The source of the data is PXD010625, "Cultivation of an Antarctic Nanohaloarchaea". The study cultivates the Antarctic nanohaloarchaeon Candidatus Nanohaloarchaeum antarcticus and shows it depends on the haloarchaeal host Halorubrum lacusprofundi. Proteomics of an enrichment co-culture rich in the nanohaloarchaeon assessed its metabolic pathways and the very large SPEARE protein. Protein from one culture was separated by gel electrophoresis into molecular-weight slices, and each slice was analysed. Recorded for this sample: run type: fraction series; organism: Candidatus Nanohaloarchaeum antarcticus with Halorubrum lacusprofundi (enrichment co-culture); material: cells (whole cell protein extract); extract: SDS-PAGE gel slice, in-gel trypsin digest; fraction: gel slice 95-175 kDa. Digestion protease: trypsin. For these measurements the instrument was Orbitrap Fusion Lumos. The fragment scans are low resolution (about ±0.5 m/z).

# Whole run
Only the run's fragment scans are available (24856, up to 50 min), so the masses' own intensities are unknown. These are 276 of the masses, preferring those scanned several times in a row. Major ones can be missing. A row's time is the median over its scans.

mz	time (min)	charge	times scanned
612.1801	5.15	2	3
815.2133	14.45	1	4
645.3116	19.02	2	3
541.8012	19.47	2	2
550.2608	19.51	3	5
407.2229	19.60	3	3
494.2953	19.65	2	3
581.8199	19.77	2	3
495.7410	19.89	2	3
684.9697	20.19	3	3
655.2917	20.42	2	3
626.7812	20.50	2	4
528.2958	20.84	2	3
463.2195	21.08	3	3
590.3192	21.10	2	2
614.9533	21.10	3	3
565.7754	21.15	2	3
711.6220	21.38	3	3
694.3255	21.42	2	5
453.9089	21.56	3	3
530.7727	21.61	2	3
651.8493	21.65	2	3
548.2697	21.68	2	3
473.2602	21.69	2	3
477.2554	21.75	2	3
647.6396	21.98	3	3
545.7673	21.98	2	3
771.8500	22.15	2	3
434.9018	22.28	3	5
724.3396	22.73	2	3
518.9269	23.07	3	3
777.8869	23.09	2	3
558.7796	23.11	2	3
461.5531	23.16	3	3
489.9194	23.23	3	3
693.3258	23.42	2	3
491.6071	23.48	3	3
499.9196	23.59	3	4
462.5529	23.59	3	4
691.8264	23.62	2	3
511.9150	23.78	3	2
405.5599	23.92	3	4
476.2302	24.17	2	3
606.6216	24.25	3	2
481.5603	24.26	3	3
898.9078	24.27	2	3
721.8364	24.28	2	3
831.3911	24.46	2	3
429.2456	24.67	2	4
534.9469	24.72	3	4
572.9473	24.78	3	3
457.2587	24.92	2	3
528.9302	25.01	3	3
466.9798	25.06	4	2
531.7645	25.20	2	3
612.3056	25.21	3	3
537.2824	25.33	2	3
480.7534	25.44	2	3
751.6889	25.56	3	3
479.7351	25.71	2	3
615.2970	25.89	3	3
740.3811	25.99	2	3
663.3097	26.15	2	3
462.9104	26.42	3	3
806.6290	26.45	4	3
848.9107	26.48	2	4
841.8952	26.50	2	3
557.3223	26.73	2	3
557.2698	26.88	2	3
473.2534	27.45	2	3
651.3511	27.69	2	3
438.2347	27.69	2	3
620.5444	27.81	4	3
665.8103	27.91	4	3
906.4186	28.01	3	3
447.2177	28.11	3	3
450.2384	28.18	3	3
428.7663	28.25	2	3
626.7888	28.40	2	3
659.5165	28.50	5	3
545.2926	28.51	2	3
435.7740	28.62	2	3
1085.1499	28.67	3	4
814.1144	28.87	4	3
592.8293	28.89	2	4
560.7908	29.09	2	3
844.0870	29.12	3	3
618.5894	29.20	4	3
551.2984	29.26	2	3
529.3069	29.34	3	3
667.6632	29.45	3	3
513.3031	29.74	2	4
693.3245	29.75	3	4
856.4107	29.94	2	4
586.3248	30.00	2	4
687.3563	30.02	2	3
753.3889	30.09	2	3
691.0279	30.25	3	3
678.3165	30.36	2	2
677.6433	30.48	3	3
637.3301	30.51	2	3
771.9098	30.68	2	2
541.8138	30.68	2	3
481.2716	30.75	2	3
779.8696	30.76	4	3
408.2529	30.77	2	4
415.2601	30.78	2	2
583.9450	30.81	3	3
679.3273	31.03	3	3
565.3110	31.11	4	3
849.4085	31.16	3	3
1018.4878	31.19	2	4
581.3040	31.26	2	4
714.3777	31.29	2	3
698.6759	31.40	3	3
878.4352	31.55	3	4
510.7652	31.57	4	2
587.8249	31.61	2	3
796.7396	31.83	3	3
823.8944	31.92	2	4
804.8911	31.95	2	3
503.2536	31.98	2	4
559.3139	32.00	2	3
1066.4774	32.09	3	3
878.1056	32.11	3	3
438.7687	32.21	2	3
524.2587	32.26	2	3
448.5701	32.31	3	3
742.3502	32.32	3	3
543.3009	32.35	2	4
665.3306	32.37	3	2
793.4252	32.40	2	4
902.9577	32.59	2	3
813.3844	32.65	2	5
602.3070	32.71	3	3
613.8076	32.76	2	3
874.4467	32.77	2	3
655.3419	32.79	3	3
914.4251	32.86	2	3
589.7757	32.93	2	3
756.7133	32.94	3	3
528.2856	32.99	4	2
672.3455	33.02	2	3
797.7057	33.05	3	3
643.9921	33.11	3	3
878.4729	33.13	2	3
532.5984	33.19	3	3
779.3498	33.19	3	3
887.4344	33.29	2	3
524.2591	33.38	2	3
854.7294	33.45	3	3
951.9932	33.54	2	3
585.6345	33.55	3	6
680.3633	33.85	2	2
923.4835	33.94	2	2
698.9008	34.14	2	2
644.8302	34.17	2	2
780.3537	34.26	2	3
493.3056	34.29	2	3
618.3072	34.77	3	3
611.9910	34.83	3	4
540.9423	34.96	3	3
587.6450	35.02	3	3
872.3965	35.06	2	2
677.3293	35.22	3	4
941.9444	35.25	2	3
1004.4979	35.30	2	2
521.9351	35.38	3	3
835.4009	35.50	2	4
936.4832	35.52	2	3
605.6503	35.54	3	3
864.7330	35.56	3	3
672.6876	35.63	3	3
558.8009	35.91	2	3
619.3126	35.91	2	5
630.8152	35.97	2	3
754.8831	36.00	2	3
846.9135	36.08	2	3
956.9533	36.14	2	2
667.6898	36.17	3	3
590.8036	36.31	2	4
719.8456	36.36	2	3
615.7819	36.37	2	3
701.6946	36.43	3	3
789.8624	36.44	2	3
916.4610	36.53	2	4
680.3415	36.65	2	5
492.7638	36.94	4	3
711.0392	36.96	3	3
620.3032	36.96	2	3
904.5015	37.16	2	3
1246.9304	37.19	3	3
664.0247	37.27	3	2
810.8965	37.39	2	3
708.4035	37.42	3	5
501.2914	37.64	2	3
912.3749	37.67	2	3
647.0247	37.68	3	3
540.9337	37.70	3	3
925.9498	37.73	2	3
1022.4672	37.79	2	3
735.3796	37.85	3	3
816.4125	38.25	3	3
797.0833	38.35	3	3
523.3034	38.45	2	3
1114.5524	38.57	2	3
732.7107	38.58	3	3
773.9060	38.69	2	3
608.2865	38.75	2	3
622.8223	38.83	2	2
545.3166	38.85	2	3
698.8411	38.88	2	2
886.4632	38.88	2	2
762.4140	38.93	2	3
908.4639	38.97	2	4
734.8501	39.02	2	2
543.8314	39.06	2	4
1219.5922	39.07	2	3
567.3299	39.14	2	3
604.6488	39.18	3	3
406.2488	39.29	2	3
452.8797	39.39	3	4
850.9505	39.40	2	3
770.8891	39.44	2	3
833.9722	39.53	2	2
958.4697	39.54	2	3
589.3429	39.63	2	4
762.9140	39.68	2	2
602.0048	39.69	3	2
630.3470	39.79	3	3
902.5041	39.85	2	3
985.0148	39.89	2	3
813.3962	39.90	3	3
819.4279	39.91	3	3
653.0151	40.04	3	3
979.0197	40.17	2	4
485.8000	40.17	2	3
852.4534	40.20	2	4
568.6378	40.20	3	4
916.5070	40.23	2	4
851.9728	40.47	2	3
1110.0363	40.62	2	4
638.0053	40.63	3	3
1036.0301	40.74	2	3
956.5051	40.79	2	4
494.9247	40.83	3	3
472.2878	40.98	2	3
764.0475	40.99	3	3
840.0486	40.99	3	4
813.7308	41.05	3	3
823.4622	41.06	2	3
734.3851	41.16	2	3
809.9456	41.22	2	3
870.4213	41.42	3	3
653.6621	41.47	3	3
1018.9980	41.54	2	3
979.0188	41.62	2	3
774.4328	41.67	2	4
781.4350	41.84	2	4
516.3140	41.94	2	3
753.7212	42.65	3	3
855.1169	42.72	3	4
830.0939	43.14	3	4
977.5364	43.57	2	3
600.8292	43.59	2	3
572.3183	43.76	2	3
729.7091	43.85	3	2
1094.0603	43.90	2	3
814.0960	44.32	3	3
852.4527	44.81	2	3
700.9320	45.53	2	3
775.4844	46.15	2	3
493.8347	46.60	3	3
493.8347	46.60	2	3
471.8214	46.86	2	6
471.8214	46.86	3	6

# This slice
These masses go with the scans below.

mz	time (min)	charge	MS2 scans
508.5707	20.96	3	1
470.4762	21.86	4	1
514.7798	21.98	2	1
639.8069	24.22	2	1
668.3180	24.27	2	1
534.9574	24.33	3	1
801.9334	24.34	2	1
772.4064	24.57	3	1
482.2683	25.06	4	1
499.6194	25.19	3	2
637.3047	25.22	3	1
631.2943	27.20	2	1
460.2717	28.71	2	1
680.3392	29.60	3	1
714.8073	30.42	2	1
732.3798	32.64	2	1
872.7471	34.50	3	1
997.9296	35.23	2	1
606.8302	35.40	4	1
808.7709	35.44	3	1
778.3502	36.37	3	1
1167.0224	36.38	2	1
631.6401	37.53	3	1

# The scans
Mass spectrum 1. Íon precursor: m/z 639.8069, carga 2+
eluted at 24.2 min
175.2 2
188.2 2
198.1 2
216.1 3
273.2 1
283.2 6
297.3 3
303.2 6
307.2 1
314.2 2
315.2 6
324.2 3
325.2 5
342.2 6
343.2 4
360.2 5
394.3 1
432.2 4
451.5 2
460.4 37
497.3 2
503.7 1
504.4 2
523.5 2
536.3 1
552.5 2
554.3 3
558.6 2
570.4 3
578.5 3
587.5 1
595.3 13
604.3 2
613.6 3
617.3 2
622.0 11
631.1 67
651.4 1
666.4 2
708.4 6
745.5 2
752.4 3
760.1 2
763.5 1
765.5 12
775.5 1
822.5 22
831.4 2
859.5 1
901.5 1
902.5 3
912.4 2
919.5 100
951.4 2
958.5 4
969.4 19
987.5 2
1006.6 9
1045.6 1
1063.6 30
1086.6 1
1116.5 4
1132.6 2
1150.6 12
Fragment annotation: y1 175.2 | y2 303.2 | y3 432.2 | y4 595.3 | y5 708.4 | y6 765.5 | y7 822.5 | y8 919.5 | y8++ 460.4 | y9 1006.6 | y10 1063.6 | y11 1150.6 | b2 216.1 | b4 360.2 | y8-NH3 902.5 | b2-H2O 198.1 | b4-H2O 342.2 | b7-NH3 554.3 | b8-H2O 666.4 | b10-H2O 958.5 | precursor-H2O++ 631.1
Peptide call: QSGSPGGLYEQR (prob. 99%)

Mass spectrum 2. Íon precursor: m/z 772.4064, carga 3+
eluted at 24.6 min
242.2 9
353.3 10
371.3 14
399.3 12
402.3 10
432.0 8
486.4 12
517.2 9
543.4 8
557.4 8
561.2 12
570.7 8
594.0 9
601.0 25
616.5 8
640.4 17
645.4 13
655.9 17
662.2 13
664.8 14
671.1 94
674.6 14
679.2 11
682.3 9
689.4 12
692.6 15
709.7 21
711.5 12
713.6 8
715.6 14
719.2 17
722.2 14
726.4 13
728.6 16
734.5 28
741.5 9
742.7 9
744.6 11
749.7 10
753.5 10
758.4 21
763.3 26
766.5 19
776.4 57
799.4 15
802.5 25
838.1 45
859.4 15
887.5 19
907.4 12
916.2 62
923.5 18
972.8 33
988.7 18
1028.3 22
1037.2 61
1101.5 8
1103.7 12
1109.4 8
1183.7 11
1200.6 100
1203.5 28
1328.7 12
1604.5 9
Fragment annotation: y3 402.3 | y4 517.2 | y5 645.4 | y8 988.7 | y9 1103.7 | y10 1200.6 | y10++ 601.0 | y11 1328.7 | y11++ 664.8 | y12++ 715.6 | y14++ 802.5 | y15++ 838.1 | y16++ 887.5 | y17++ 916.2 | y18++ 972.8 | y19++ 1037.2 | y20++ 1101.5 | y20+++ 734.5 | b2 242.2 | b3 371.3 | b6 640.4 | b7 711.5 | b3-H2O 353.3 | precursor-H2O+++ 766.5
Peptide call: LKELGVASSTQPDQSQKDLNR at M+1 (prob. 99%)

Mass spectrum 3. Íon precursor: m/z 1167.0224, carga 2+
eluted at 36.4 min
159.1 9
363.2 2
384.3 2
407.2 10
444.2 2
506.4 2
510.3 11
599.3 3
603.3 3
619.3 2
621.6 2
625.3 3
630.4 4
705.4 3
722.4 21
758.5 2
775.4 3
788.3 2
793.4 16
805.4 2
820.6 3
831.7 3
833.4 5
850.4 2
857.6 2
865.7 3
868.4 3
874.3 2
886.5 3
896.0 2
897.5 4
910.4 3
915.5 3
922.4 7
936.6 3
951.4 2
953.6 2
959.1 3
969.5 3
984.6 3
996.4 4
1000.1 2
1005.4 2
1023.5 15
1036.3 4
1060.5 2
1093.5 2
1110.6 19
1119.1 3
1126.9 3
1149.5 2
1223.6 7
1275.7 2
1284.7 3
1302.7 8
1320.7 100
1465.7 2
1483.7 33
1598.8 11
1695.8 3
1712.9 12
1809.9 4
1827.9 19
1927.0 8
Fragment annotation: y3 363.2 | y4 510.3 | y5 625.3 | y6 722.4 | y7 793.4 | y8 922.4 | y9 1023.5 | y12 1320.7 | y13 1483.7 | y14 1598.8 | y15 1712.9 | y16 1827.9 | y17 1927.0 | b3 407.2 | b4 506.4 | b7 850.4 | y6-NH3 705.4 | y7-H2O 775.4 | y9-H2O 1005.4 | y12-H2O 1302.7 | y13-H2O 1465.7 | y15-NH3 1695.8 | y16-H2O 1809.9 | b5-H2O 603.3 | b7-NH3 833.4 | b8-NH3 996.4 | b9-NH3 1093.5 | y10 or b9 1110.6 | Imm-W 159.1
Peptide call: GYWVDNDYPLSTEAPDFTSR (prob. 99%)

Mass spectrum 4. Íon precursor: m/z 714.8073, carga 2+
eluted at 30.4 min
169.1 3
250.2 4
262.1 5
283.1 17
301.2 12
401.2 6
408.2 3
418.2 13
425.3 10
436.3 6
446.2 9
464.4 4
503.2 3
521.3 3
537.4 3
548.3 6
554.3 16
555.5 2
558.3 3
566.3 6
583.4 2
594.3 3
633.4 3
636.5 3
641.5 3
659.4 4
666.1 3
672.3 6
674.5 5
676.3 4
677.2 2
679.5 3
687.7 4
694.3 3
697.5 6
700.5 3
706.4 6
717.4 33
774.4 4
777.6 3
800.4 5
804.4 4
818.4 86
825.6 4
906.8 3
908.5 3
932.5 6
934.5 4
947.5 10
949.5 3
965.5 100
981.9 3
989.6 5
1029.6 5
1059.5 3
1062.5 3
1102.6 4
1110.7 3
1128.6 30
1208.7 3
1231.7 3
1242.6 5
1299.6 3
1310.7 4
Fragment annotation: y2 262.1 | y3 425.3 | y4 554.3 | y5 717.4 | y6 818.4 | y7 965.5 | y8 1128.6 | y9 1242.6 | y10 1299.6 | b3 301.2 | b4 464.4 | y3-NH3 408.2 | y6-H2O 800.4 | y7-H2O 947.5 | b2-H2O 169.1 | b3-H2O 283.1 | b4-H2O 446.2 | b5-NH3 594.3 | b6-H2O 694.3 | a4 436.3 | y4 isotope 555.5
Peptide call: EGNYFTYEYSR (prob. 99%)

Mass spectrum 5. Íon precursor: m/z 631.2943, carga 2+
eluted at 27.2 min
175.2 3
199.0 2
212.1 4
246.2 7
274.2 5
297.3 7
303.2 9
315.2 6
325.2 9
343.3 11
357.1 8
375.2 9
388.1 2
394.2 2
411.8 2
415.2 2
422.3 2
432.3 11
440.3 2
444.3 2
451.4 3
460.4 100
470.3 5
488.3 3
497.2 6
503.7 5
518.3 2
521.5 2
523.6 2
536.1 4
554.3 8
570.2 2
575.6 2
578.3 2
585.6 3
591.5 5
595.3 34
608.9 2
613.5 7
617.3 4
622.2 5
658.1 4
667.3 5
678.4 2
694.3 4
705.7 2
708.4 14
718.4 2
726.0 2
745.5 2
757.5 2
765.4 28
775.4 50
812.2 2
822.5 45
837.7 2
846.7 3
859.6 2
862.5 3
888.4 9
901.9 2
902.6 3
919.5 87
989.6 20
Compared with scan 1, the neutral mass is about 17.03 Da lighter. Recurring here: scan 1's y2, y3, y4, y5, y6, y7, y8 and y8++. Moved by the same mass: scan 1's b2 to 199.0, b4 to 343.3.
Fragment annotation: y1 175.2 | y2 303.2 | y3 432.3 | y4 595.3 | y5 708.4 | y6 765.4 | y7 822.5 | y8 919.5 | y8++ 460.4 | b2 199.0 | b4 343.3 | b6 497.2 | b7 554.3 | b8 667.3 | y9-NH3 989.6 | b4-H2O 325.2 | b5-H2O 422.3 | a4 315.2
Peptide call: (-17.03)-QSGSPGGLYEQR (prob. 99%)

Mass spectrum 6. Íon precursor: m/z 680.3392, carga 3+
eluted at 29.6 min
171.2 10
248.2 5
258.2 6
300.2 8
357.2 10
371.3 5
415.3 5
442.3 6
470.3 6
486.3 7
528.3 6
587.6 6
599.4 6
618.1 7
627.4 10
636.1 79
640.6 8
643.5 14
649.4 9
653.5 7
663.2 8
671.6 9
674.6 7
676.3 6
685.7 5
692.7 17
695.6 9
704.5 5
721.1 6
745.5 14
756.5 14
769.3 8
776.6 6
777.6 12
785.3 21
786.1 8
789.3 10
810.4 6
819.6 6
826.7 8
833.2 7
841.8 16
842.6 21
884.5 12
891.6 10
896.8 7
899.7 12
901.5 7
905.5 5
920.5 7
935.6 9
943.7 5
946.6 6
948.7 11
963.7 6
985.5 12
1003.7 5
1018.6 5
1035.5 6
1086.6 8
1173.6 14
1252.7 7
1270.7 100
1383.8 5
Fragment annotation: y4 528.3 | y5 643.5 | y6 756.5 | y7 884.5 | y8 985.5 | y9 1086.6 | y10 1173.6 | y10++ 587.6 | y11 1270.7 | y11++ 636.1 | y12 1383.8 | y12++ 692.7 | y14++ 785.3 | y15++ 841.8 | y16++ 899.7 | b2 171.2 | b4 357.2 | b5 470.3 | b8 769.3 | y11-H2O 1252.7 | a5 442.3
Peptide call: VAADIGEIPSTTQIDEHSR (prob. 99%)

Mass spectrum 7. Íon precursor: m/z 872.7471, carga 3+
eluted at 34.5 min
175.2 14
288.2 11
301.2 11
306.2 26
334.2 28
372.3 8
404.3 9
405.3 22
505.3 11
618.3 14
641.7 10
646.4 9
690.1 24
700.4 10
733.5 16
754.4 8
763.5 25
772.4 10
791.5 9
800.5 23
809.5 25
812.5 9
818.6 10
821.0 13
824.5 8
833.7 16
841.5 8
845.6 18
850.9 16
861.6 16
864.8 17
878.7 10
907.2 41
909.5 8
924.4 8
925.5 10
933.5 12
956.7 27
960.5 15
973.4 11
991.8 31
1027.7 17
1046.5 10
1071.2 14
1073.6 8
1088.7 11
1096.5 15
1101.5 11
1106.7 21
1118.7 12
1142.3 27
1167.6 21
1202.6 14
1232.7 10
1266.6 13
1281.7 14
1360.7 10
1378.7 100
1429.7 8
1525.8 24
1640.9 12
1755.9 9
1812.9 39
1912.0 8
Fragment annotation: y4 404.3 | y5 505.3 | y6 618.3 | y7 733.5 | y8 861.6 | y10 1118.7 | y11 1281.7 | y12 1378.7 | y12++ 690.1 | y13 1525.8 | y13++ 763.5 | y14 1640.9 | y14++ 821.0 | y16 1812.9 | y16++ 907.2 | y17 1912.0 | y17++ 956.7 | y18++ 991.8 | y19++ 1027.7 | y20++ 1071.2 | y21++ 1106.7 | y22++ 1142.3 | b2 334.2 | b3 405.3 | y10-NH3 1101.5 | y12-H2O 1360.7 | y13-H2O++ 754.4 | b17-H2O++ 933.5 | a2 306.2 | y15++ or b16++ 878.7 | y15 or b16 1755.9
Peptide call: FWAASAAVGDDFPYQEKDLTAGEK (prob. 99%)

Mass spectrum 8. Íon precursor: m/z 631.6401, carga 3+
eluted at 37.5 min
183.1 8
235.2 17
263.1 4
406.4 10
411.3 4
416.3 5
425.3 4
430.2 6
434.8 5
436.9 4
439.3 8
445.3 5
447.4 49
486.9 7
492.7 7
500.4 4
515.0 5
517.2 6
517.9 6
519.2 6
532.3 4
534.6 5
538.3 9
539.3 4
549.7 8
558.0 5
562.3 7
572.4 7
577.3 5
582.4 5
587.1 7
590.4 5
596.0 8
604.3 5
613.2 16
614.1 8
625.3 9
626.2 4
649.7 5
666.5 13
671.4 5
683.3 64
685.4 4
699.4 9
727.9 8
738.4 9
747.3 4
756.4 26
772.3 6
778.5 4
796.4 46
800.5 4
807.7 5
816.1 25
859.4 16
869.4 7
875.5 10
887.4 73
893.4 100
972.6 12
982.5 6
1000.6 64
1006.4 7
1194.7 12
Fragment annotation: y6 683.3 | y7 796.4 | y8 893.4 | y8++ 447.4 | y9 1006.4 | y11 1194.7 | y12++ 666.5 | y15++ 816.1 | b2 263.1 | b5 562.3 | b6 699.4 | b7 756.4 | b8 887.4 | b9 1000.6 | y8-H2O 875.5 | b7-H2O 738.4 | b8-H2O 869.4 | b9-H2O 982.5 | b12-H2O++ 625.3 | a2 235.2 | a6 671.4 | a8 859.4
Peptide call: DFSLVHGMIPLGSC(+57.02)TMK (prob. 99%)

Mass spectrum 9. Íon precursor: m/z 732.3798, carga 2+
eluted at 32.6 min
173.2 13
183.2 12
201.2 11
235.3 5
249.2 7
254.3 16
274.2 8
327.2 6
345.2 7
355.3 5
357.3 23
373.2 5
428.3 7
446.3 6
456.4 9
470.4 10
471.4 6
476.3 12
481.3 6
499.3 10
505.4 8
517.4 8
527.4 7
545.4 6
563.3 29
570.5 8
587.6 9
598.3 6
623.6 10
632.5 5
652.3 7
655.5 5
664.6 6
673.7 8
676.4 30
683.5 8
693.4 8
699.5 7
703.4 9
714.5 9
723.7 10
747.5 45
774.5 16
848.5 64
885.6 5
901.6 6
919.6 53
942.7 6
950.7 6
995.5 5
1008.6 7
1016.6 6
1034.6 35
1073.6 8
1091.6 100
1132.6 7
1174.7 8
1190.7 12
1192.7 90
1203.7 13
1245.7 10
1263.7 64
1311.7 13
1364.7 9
Fragment annotation: y4 476.3 | y5 563.3 | y6 676.4 | y7 747.5 | y8 848.5 | y9 919.6 | y10 1034.6 | y11 1091.6 | y12 1192.7 | y13 1263.7 | y13++ 632.5 | y14 1364.7 | b2 201.2 | b4 373.2 | y10-H2O 1016.6 | y11-H2O 1073.6 | y12-H2O 1174.7 | y13-H2O 1245.7 | y13-H2O++ 623.6 | b2-H2O 183.2 | b3-H2O 254.3 | b4-H2O 355.3 | b6-H2O 527.4 | b7-H2O 598.3 | b8-H2O 699.5 | a2 173.2 | a4 345.2 | a6 517.4 | precursor-H2O++ 723.7
Peptide call: VTATGDATALSGIMR (prob. 99%)

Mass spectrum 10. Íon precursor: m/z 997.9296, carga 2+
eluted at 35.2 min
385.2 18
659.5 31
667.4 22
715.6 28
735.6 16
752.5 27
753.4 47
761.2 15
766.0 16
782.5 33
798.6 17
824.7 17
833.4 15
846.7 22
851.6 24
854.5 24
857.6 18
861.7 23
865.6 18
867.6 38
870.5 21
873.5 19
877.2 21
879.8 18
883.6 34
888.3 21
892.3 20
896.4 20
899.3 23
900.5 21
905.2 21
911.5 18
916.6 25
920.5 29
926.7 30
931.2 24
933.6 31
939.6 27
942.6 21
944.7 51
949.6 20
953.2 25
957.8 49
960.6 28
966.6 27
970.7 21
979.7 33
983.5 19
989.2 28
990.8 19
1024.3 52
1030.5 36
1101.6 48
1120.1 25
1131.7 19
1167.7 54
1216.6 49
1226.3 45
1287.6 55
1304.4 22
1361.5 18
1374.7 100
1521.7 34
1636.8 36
Fragment annotation: y5 667.4 | y6 782.5 | y8 1030.5 | y9 1101.6 | y10 1216.6 | y11 1287.6 | y12 1374.7 | y13 1521.7 | y14 1636.8 | y7 or y15++ 883.6 | precursor-H2O++ 989.2
Peptide call: ATGEDFSADAFTDYVEEK (prob. 99%)

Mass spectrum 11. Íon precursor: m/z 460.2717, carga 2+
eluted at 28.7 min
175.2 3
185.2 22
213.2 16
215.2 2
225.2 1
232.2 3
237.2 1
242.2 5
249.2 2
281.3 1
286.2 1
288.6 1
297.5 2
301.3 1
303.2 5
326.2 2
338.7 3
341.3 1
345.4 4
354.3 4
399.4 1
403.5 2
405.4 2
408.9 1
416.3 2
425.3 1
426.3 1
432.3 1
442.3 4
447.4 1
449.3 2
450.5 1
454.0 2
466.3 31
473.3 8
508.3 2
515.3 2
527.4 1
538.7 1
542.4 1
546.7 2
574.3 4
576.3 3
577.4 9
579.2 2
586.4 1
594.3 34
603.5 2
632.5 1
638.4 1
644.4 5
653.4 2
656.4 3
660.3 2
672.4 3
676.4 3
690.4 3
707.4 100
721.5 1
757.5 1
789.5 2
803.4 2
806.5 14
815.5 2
Fragment annotation: y1 175.2 | y2 232.2 | y3 303.2 | y4 466.3 | y5 594.3 | y6 707.4 | y6++ 354.3 | y7 806.5 | b2 213.2 | b3 326.2 | y4-NH3 449.3 | y5-H2O 576.3 | y5-NH3 577.4 | y6-NH3 690.4 | a2 185.2 | a6 660.3
Peptide call: LVLQYAGR (prob. 99%)

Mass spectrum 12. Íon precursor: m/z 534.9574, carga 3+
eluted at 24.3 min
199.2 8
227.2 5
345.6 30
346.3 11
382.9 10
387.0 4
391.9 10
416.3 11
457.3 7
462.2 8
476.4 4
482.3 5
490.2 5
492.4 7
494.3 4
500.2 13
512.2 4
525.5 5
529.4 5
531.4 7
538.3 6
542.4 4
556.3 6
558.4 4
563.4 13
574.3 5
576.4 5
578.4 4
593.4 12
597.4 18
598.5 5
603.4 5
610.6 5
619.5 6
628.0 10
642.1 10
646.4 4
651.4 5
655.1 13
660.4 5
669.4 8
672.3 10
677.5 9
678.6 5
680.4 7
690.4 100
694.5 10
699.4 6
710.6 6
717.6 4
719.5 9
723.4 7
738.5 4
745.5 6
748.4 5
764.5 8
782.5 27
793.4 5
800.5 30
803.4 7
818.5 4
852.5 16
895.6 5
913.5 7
Fragment annotation: y4 492.4 | y5 593.4 | y6 690.4 | y6++ 345.6 | y7 803.4 | y13++ 745.5 | b2 227.2 | b6 699.4 | b7 800.5 | b8 913.5 | b10++ 556.3 | y6-H2O 672.3 | b7-H2O 782.5 | b7-H2O++ 391.9 | a2 199.2
Peptide call: LIEKNTTIPTEESK (prob. 99%)

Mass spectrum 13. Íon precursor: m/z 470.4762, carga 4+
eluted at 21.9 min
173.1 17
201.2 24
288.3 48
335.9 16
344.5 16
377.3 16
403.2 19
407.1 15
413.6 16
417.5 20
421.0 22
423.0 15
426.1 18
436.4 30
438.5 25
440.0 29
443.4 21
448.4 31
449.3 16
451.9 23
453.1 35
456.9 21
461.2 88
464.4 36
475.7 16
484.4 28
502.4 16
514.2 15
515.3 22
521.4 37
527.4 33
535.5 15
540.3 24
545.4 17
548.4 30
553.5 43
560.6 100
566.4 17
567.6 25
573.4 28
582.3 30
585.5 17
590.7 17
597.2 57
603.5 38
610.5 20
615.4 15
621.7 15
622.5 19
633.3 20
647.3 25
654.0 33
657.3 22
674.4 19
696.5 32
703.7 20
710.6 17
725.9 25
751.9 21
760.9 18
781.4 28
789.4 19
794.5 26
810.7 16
Fragment annotation: y2 288.3 | y3 403.2 | y5 573.4 | y6 710.6 | y9++ 553.5 | y11++ 657.3 | y12++ 725.9 | y13+++ 527.4 | y14+++ 560.6 | y15+++ 603.5 | b2 201.2 | b10++ 585.5 | b11++ 654.0 | a2 173.1
Peptide call: AEVEHAHHEEHGIDLR (prob. 98%)

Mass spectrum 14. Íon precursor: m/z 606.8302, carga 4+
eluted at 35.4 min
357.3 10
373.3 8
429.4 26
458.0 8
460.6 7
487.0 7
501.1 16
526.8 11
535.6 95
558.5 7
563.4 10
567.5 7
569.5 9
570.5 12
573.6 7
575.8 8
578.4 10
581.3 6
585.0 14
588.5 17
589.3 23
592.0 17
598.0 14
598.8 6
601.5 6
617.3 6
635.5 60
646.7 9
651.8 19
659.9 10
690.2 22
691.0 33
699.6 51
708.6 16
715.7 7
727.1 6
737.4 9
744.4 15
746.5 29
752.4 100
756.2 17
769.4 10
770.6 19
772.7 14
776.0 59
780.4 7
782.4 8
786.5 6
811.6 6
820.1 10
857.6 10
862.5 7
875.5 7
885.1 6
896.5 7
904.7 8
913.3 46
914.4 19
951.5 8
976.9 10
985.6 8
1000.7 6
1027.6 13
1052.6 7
Fragment annotation: y8 857.6 | y8++ 429.4 | y9++ 487.0 | y10++ 535.6 | y11++ 592.0 | y12++ 635.5 | y13++ 699.6 | y14++ 756.2 | y17++ 913.3 | y18+++ 651.8 | y20+++ 752.4 | b3 357.3 | b9 1027.6 | b10++ 578.4 | b13++ 727.1 | y10-NH3 1052.6 | b7-NH3 or y7-NH3 769.4 | b15++ or y15++ 820.1
Peptide call: VAWDKGEQIQSIPDAIGTALRR (prob. 99%)

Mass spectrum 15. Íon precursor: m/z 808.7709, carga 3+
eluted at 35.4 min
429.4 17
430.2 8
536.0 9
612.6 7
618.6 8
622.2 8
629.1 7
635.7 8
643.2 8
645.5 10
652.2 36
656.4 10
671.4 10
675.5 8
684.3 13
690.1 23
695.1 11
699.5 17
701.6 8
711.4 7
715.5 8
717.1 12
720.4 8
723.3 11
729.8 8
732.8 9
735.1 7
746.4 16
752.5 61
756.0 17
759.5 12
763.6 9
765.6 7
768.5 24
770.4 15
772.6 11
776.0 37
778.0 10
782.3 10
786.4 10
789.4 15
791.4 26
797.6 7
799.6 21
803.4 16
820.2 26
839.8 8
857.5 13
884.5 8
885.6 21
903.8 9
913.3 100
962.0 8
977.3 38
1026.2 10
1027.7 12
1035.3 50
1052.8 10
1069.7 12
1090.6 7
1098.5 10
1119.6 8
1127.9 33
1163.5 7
Same neutral mass as scan 14, at another charge and at about the same time. Recurring here: that scan's y8, y8++, y12++, y13++, y14++, y17++, y18+++ and y20+++.
Fragment annotation: y8 857.5 | y8++ 429.4 | y10 1069.7 | y12++ 635.7 | y13++ 699.5 | y14++ 756.0 | y16++ 884.5 | y17++ 913.3 | y18++ 977.3 | y18+++ 652.2 | y20++ 1127.9 | y20+++ 752.5 | y21++ 1163.5 | b9 1027.7 | y6-NH3 656.4 | y7-H2O or b7-H2O 768.5 | y7 or b7 786.4 | y15++ or b15++ 820.2
Peptide call: VAWDKGEQIQSIPDAIGTALRR (prob. 99%)

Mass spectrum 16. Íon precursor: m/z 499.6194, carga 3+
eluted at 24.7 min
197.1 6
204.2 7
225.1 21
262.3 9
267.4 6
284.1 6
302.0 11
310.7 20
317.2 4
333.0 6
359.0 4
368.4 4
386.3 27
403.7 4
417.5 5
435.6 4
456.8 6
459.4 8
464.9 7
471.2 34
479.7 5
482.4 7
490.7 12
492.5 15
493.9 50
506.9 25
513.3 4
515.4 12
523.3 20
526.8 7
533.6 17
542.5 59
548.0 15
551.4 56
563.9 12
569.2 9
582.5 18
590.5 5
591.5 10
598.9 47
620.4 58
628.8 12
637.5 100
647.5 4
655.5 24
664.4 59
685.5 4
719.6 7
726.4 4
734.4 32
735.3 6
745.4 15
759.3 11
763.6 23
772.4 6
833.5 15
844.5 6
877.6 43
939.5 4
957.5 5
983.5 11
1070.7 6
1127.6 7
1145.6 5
Fragment annotation: y4 386.3 | y5 523.3 | y5++ 262.3 | y6 620.4 | y6++ 310.7 | y7 734.4 | y8 833.5 | y8++ 417.5 | b5 551.4 | b6 664.4 | b7 763.6 | b8 877.6 | precursor-H2O+++ 493.9 | y7 isotope 735.3
Peptide call: RPSPLIVNPHGGPR (prob. 90%)

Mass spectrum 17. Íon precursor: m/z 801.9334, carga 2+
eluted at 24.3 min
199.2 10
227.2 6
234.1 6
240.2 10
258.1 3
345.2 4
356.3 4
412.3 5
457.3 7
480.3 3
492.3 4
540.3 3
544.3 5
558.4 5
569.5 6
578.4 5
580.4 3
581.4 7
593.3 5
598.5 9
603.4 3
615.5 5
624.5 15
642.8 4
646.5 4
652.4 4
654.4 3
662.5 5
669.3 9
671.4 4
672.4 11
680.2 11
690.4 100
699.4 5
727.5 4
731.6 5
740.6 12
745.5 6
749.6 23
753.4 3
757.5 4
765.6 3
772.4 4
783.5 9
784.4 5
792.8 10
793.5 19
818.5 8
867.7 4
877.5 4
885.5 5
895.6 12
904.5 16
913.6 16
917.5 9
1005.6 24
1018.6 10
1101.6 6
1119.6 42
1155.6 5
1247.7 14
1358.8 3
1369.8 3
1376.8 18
The same neutral mass as scan 12, at another charge and at about the same time. The peaks in common include that scan's b2, b6, b8, y4, y5, y6 and y13++.
Fragment annotation: y2 234.1 | y4 492.3 | y5 593.3 | y6 690.4 | y8 904.5 | y9 1005.6 | y10 1119.6 | y11 1247.7 | y11++ 624.5 | y12 1376.8 | y13++ 745.5 | b2 227.2 | b3 356.3 | b5 598.5 | b6 699.4 | b8 913.6 | b12 1369.8 | y3-H2O 345.2 | y6-H2O 672.4 | y10-H2O 1101.6 | y12-H2O 1358.8 | b5-H2O 580.4 | b5-NH3 581.4 | b7-NH3 783.5 | b8-H2O 895.6 | a2 199.2 | a6 671.4 | precursor-H2O++ 792.8 | b7-NH3 isotope 784.4
Peptide call: LIEKNTTIPTEESK (prob. 99%)

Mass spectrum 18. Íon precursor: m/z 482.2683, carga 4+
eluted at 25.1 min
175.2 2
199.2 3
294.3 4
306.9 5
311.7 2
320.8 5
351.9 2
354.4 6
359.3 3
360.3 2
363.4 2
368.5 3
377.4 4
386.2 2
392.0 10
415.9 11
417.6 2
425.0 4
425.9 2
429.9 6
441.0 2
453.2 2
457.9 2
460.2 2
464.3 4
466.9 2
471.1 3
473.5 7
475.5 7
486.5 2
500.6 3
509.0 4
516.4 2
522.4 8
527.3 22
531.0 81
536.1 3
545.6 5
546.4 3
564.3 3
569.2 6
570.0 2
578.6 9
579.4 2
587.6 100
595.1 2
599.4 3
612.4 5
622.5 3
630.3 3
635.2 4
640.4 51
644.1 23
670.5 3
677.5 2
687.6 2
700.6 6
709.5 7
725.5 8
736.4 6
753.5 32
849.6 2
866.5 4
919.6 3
Fragment annotation: none made
Peptide call: no reliable match

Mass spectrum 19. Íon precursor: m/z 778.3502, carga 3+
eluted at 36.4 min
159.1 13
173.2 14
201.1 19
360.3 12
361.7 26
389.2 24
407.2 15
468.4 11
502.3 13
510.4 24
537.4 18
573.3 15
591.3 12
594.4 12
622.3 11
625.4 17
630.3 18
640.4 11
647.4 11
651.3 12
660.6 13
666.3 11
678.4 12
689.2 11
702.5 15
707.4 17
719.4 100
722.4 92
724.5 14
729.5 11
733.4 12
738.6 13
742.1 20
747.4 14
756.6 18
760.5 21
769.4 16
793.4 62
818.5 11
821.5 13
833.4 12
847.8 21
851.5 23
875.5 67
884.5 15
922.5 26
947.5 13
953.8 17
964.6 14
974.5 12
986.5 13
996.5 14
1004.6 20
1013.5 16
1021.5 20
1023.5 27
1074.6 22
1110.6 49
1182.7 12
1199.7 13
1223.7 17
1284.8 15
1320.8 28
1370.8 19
Same neutral mass as scan 3, in a different charge state and at about the same time. Shared peaks include that scan's b3, y4, y5, y6, y7, y8, y9 and y12.
Fragment annotation: y4 510.4 | y5 625.4 | y6 722.4 | y7 793.4 | y8 922.5 | y9 1023.5 | y10 1110.6 | y12 1320.8 | b3 407.2 | b8 1013.5 | y13-H2O++ 733.4 | b3-H2O 389.2 | b7-NH3 833.4 | b8-NH3 996.5 | y11 or b10 1223.7 | Imm-W 159.1
Peptide call: GYWVDNDYPLSTEAPDFTSR (prob. 99%)

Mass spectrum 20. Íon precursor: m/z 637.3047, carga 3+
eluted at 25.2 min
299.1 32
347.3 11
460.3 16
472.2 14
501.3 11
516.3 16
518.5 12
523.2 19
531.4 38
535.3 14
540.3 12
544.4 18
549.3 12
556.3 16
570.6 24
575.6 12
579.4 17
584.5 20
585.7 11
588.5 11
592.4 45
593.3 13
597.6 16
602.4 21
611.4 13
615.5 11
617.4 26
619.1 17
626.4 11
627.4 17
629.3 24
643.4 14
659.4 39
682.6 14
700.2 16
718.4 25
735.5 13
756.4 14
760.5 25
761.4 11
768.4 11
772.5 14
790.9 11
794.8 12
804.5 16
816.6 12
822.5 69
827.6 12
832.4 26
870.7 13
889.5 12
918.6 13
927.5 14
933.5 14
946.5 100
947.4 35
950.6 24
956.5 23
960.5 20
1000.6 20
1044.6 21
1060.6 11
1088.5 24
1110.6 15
Fragment annotation: y3 347.3 | y4 460.3 | y5 531.4 | y6 659.4 | y7 822.5 | y8 950.6 | b4 516.3 | b5 617.4 | b6 718.4 | b7 832.4 | b8 960.5 | b9 1088.5 | b10++ 626.4
Peptide call: RDEDTTNQQYQALTAR (prob. 99%)

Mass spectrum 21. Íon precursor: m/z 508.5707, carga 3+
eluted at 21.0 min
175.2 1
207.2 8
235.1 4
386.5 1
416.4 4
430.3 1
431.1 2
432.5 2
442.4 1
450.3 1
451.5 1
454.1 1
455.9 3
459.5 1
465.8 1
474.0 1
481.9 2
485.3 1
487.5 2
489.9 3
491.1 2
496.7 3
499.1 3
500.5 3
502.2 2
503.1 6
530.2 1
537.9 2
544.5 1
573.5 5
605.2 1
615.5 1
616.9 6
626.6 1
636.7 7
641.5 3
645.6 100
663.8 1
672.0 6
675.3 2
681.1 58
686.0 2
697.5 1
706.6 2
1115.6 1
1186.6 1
Fragment annotation: y8++ 537.9 | y9++ 573.5 | y10++ 616.9 | y11++ 645.6 | y12++ 681.1 | b2 235.1 | b9++ 499.1 | y12-H2O++ 672.0 | b9-H2O++ 489.9 | a2 207.2
Peptide call: YAGSAQDRFHSER (prob. 99%)

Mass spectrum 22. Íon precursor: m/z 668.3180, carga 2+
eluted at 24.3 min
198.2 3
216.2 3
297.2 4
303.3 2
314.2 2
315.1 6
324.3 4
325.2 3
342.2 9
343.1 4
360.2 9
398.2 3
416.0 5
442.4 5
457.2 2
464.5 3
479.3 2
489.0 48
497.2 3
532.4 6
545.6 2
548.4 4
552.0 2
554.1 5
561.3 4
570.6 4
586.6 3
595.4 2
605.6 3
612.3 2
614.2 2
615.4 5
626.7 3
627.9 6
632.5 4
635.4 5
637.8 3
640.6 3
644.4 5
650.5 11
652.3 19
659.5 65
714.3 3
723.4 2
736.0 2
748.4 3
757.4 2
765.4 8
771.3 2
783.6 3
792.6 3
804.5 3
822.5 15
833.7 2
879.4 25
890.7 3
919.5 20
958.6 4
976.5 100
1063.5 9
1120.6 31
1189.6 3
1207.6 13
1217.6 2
Fragment annotation: y2 303.3 | y4 652.3 | y5 765.4 | y6 822.5 | y7 879.4 | y8 976.5 | y8++ 489.0 | y9 1063.5 | y9++ 532.4 | y10 1120.6 | y11 1207.6 | b2 216.2 | b4 360.2 | b5 457.2 | y4-NH3 635.4 | y5-NH3 748.4 | y6-H2O 804.5 | y8-H2O 958.6 | y11-H2O 1189.6 | b2-H2O 198.2 | b4-H2O 342.2 | b6-NH3 497.2 | precursor-H2O++ 659.5
Peptide call: QSGSPGGLYE(+57.02)QR (prob. 45%); or anything else (prob. 55%)

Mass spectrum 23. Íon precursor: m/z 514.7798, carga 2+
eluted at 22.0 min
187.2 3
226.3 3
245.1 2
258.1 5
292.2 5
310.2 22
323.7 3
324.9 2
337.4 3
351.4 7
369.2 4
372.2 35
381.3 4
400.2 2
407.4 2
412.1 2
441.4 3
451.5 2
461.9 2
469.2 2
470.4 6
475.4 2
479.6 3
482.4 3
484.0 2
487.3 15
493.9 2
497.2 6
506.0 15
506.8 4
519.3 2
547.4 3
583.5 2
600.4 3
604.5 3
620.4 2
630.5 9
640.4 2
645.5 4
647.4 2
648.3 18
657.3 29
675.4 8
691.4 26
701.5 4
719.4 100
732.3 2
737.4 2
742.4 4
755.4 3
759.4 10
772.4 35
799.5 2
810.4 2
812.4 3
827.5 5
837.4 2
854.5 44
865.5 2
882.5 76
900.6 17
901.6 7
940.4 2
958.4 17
Fragment annotation: y3 381.3 | y4 482.4 | y5 645.5 | y7 759.4 | b5 547.4 | b6 648.3 | b7 719.4 | b8 882.5 | y2-H2O 292.2 | y7-NH3 742.4 | b6-H2O 630.5 | b7-H2O 701.5 | b8-NH3 865.5 | a5 519.3 | a6 620.4 | a7 691.4 | a8 854.5 | y2 or b3-NH3 310.2 | precursor-H2O++ 506.0
Peptide call: IRGGYTAYK (prob. 99%)

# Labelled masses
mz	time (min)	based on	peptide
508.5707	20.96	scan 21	YAGSAQDRFHSER
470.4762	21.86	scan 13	AEVEHAHHEEHGIDLR
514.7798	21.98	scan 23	IRGGYTAYK
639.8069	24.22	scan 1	QSGSPGGLYEQR
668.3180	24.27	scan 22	QSGSPGGLYE(+57.02)QR (only a guess)
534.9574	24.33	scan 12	LIEKNTTIPTEESK
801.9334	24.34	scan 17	LIEKNTTIPTEESK
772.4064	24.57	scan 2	LKELGVASSTQPDQSQKDLNR at M+1
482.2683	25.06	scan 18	unlabelled
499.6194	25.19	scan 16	RPSPLIVNPHGGPR
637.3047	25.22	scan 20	RDEDTTNQQYQALTAR
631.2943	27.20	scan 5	(-17.03)-QSGSPGGLYEQR
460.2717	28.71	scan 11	LVLQYAGR
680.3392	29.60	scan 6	VAADIGEIPSTTQIDEHSR
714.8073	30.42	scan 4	EGNYFTYEYSR
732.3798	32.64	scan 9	VTATGDATALSGIMR
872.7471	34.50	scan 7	FWAASAAVGDDFPYQEKDLTAGEK
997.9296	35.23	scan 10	ATGEDFSADAFTDYVEEK
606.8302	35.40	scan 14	VAWDKGEQIQSIPDAIGTALRR
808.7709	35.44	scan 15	VAWDKGEQIQSIPDAIGTALRR
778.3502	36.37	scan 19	GYWVDNDYPLSTEAPDFTSR
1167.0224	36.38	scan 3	GYWVDNDYPLSTEAPDFTSR
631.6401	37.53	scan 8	DFSLVHGMIPLGSC(+57.02)TMK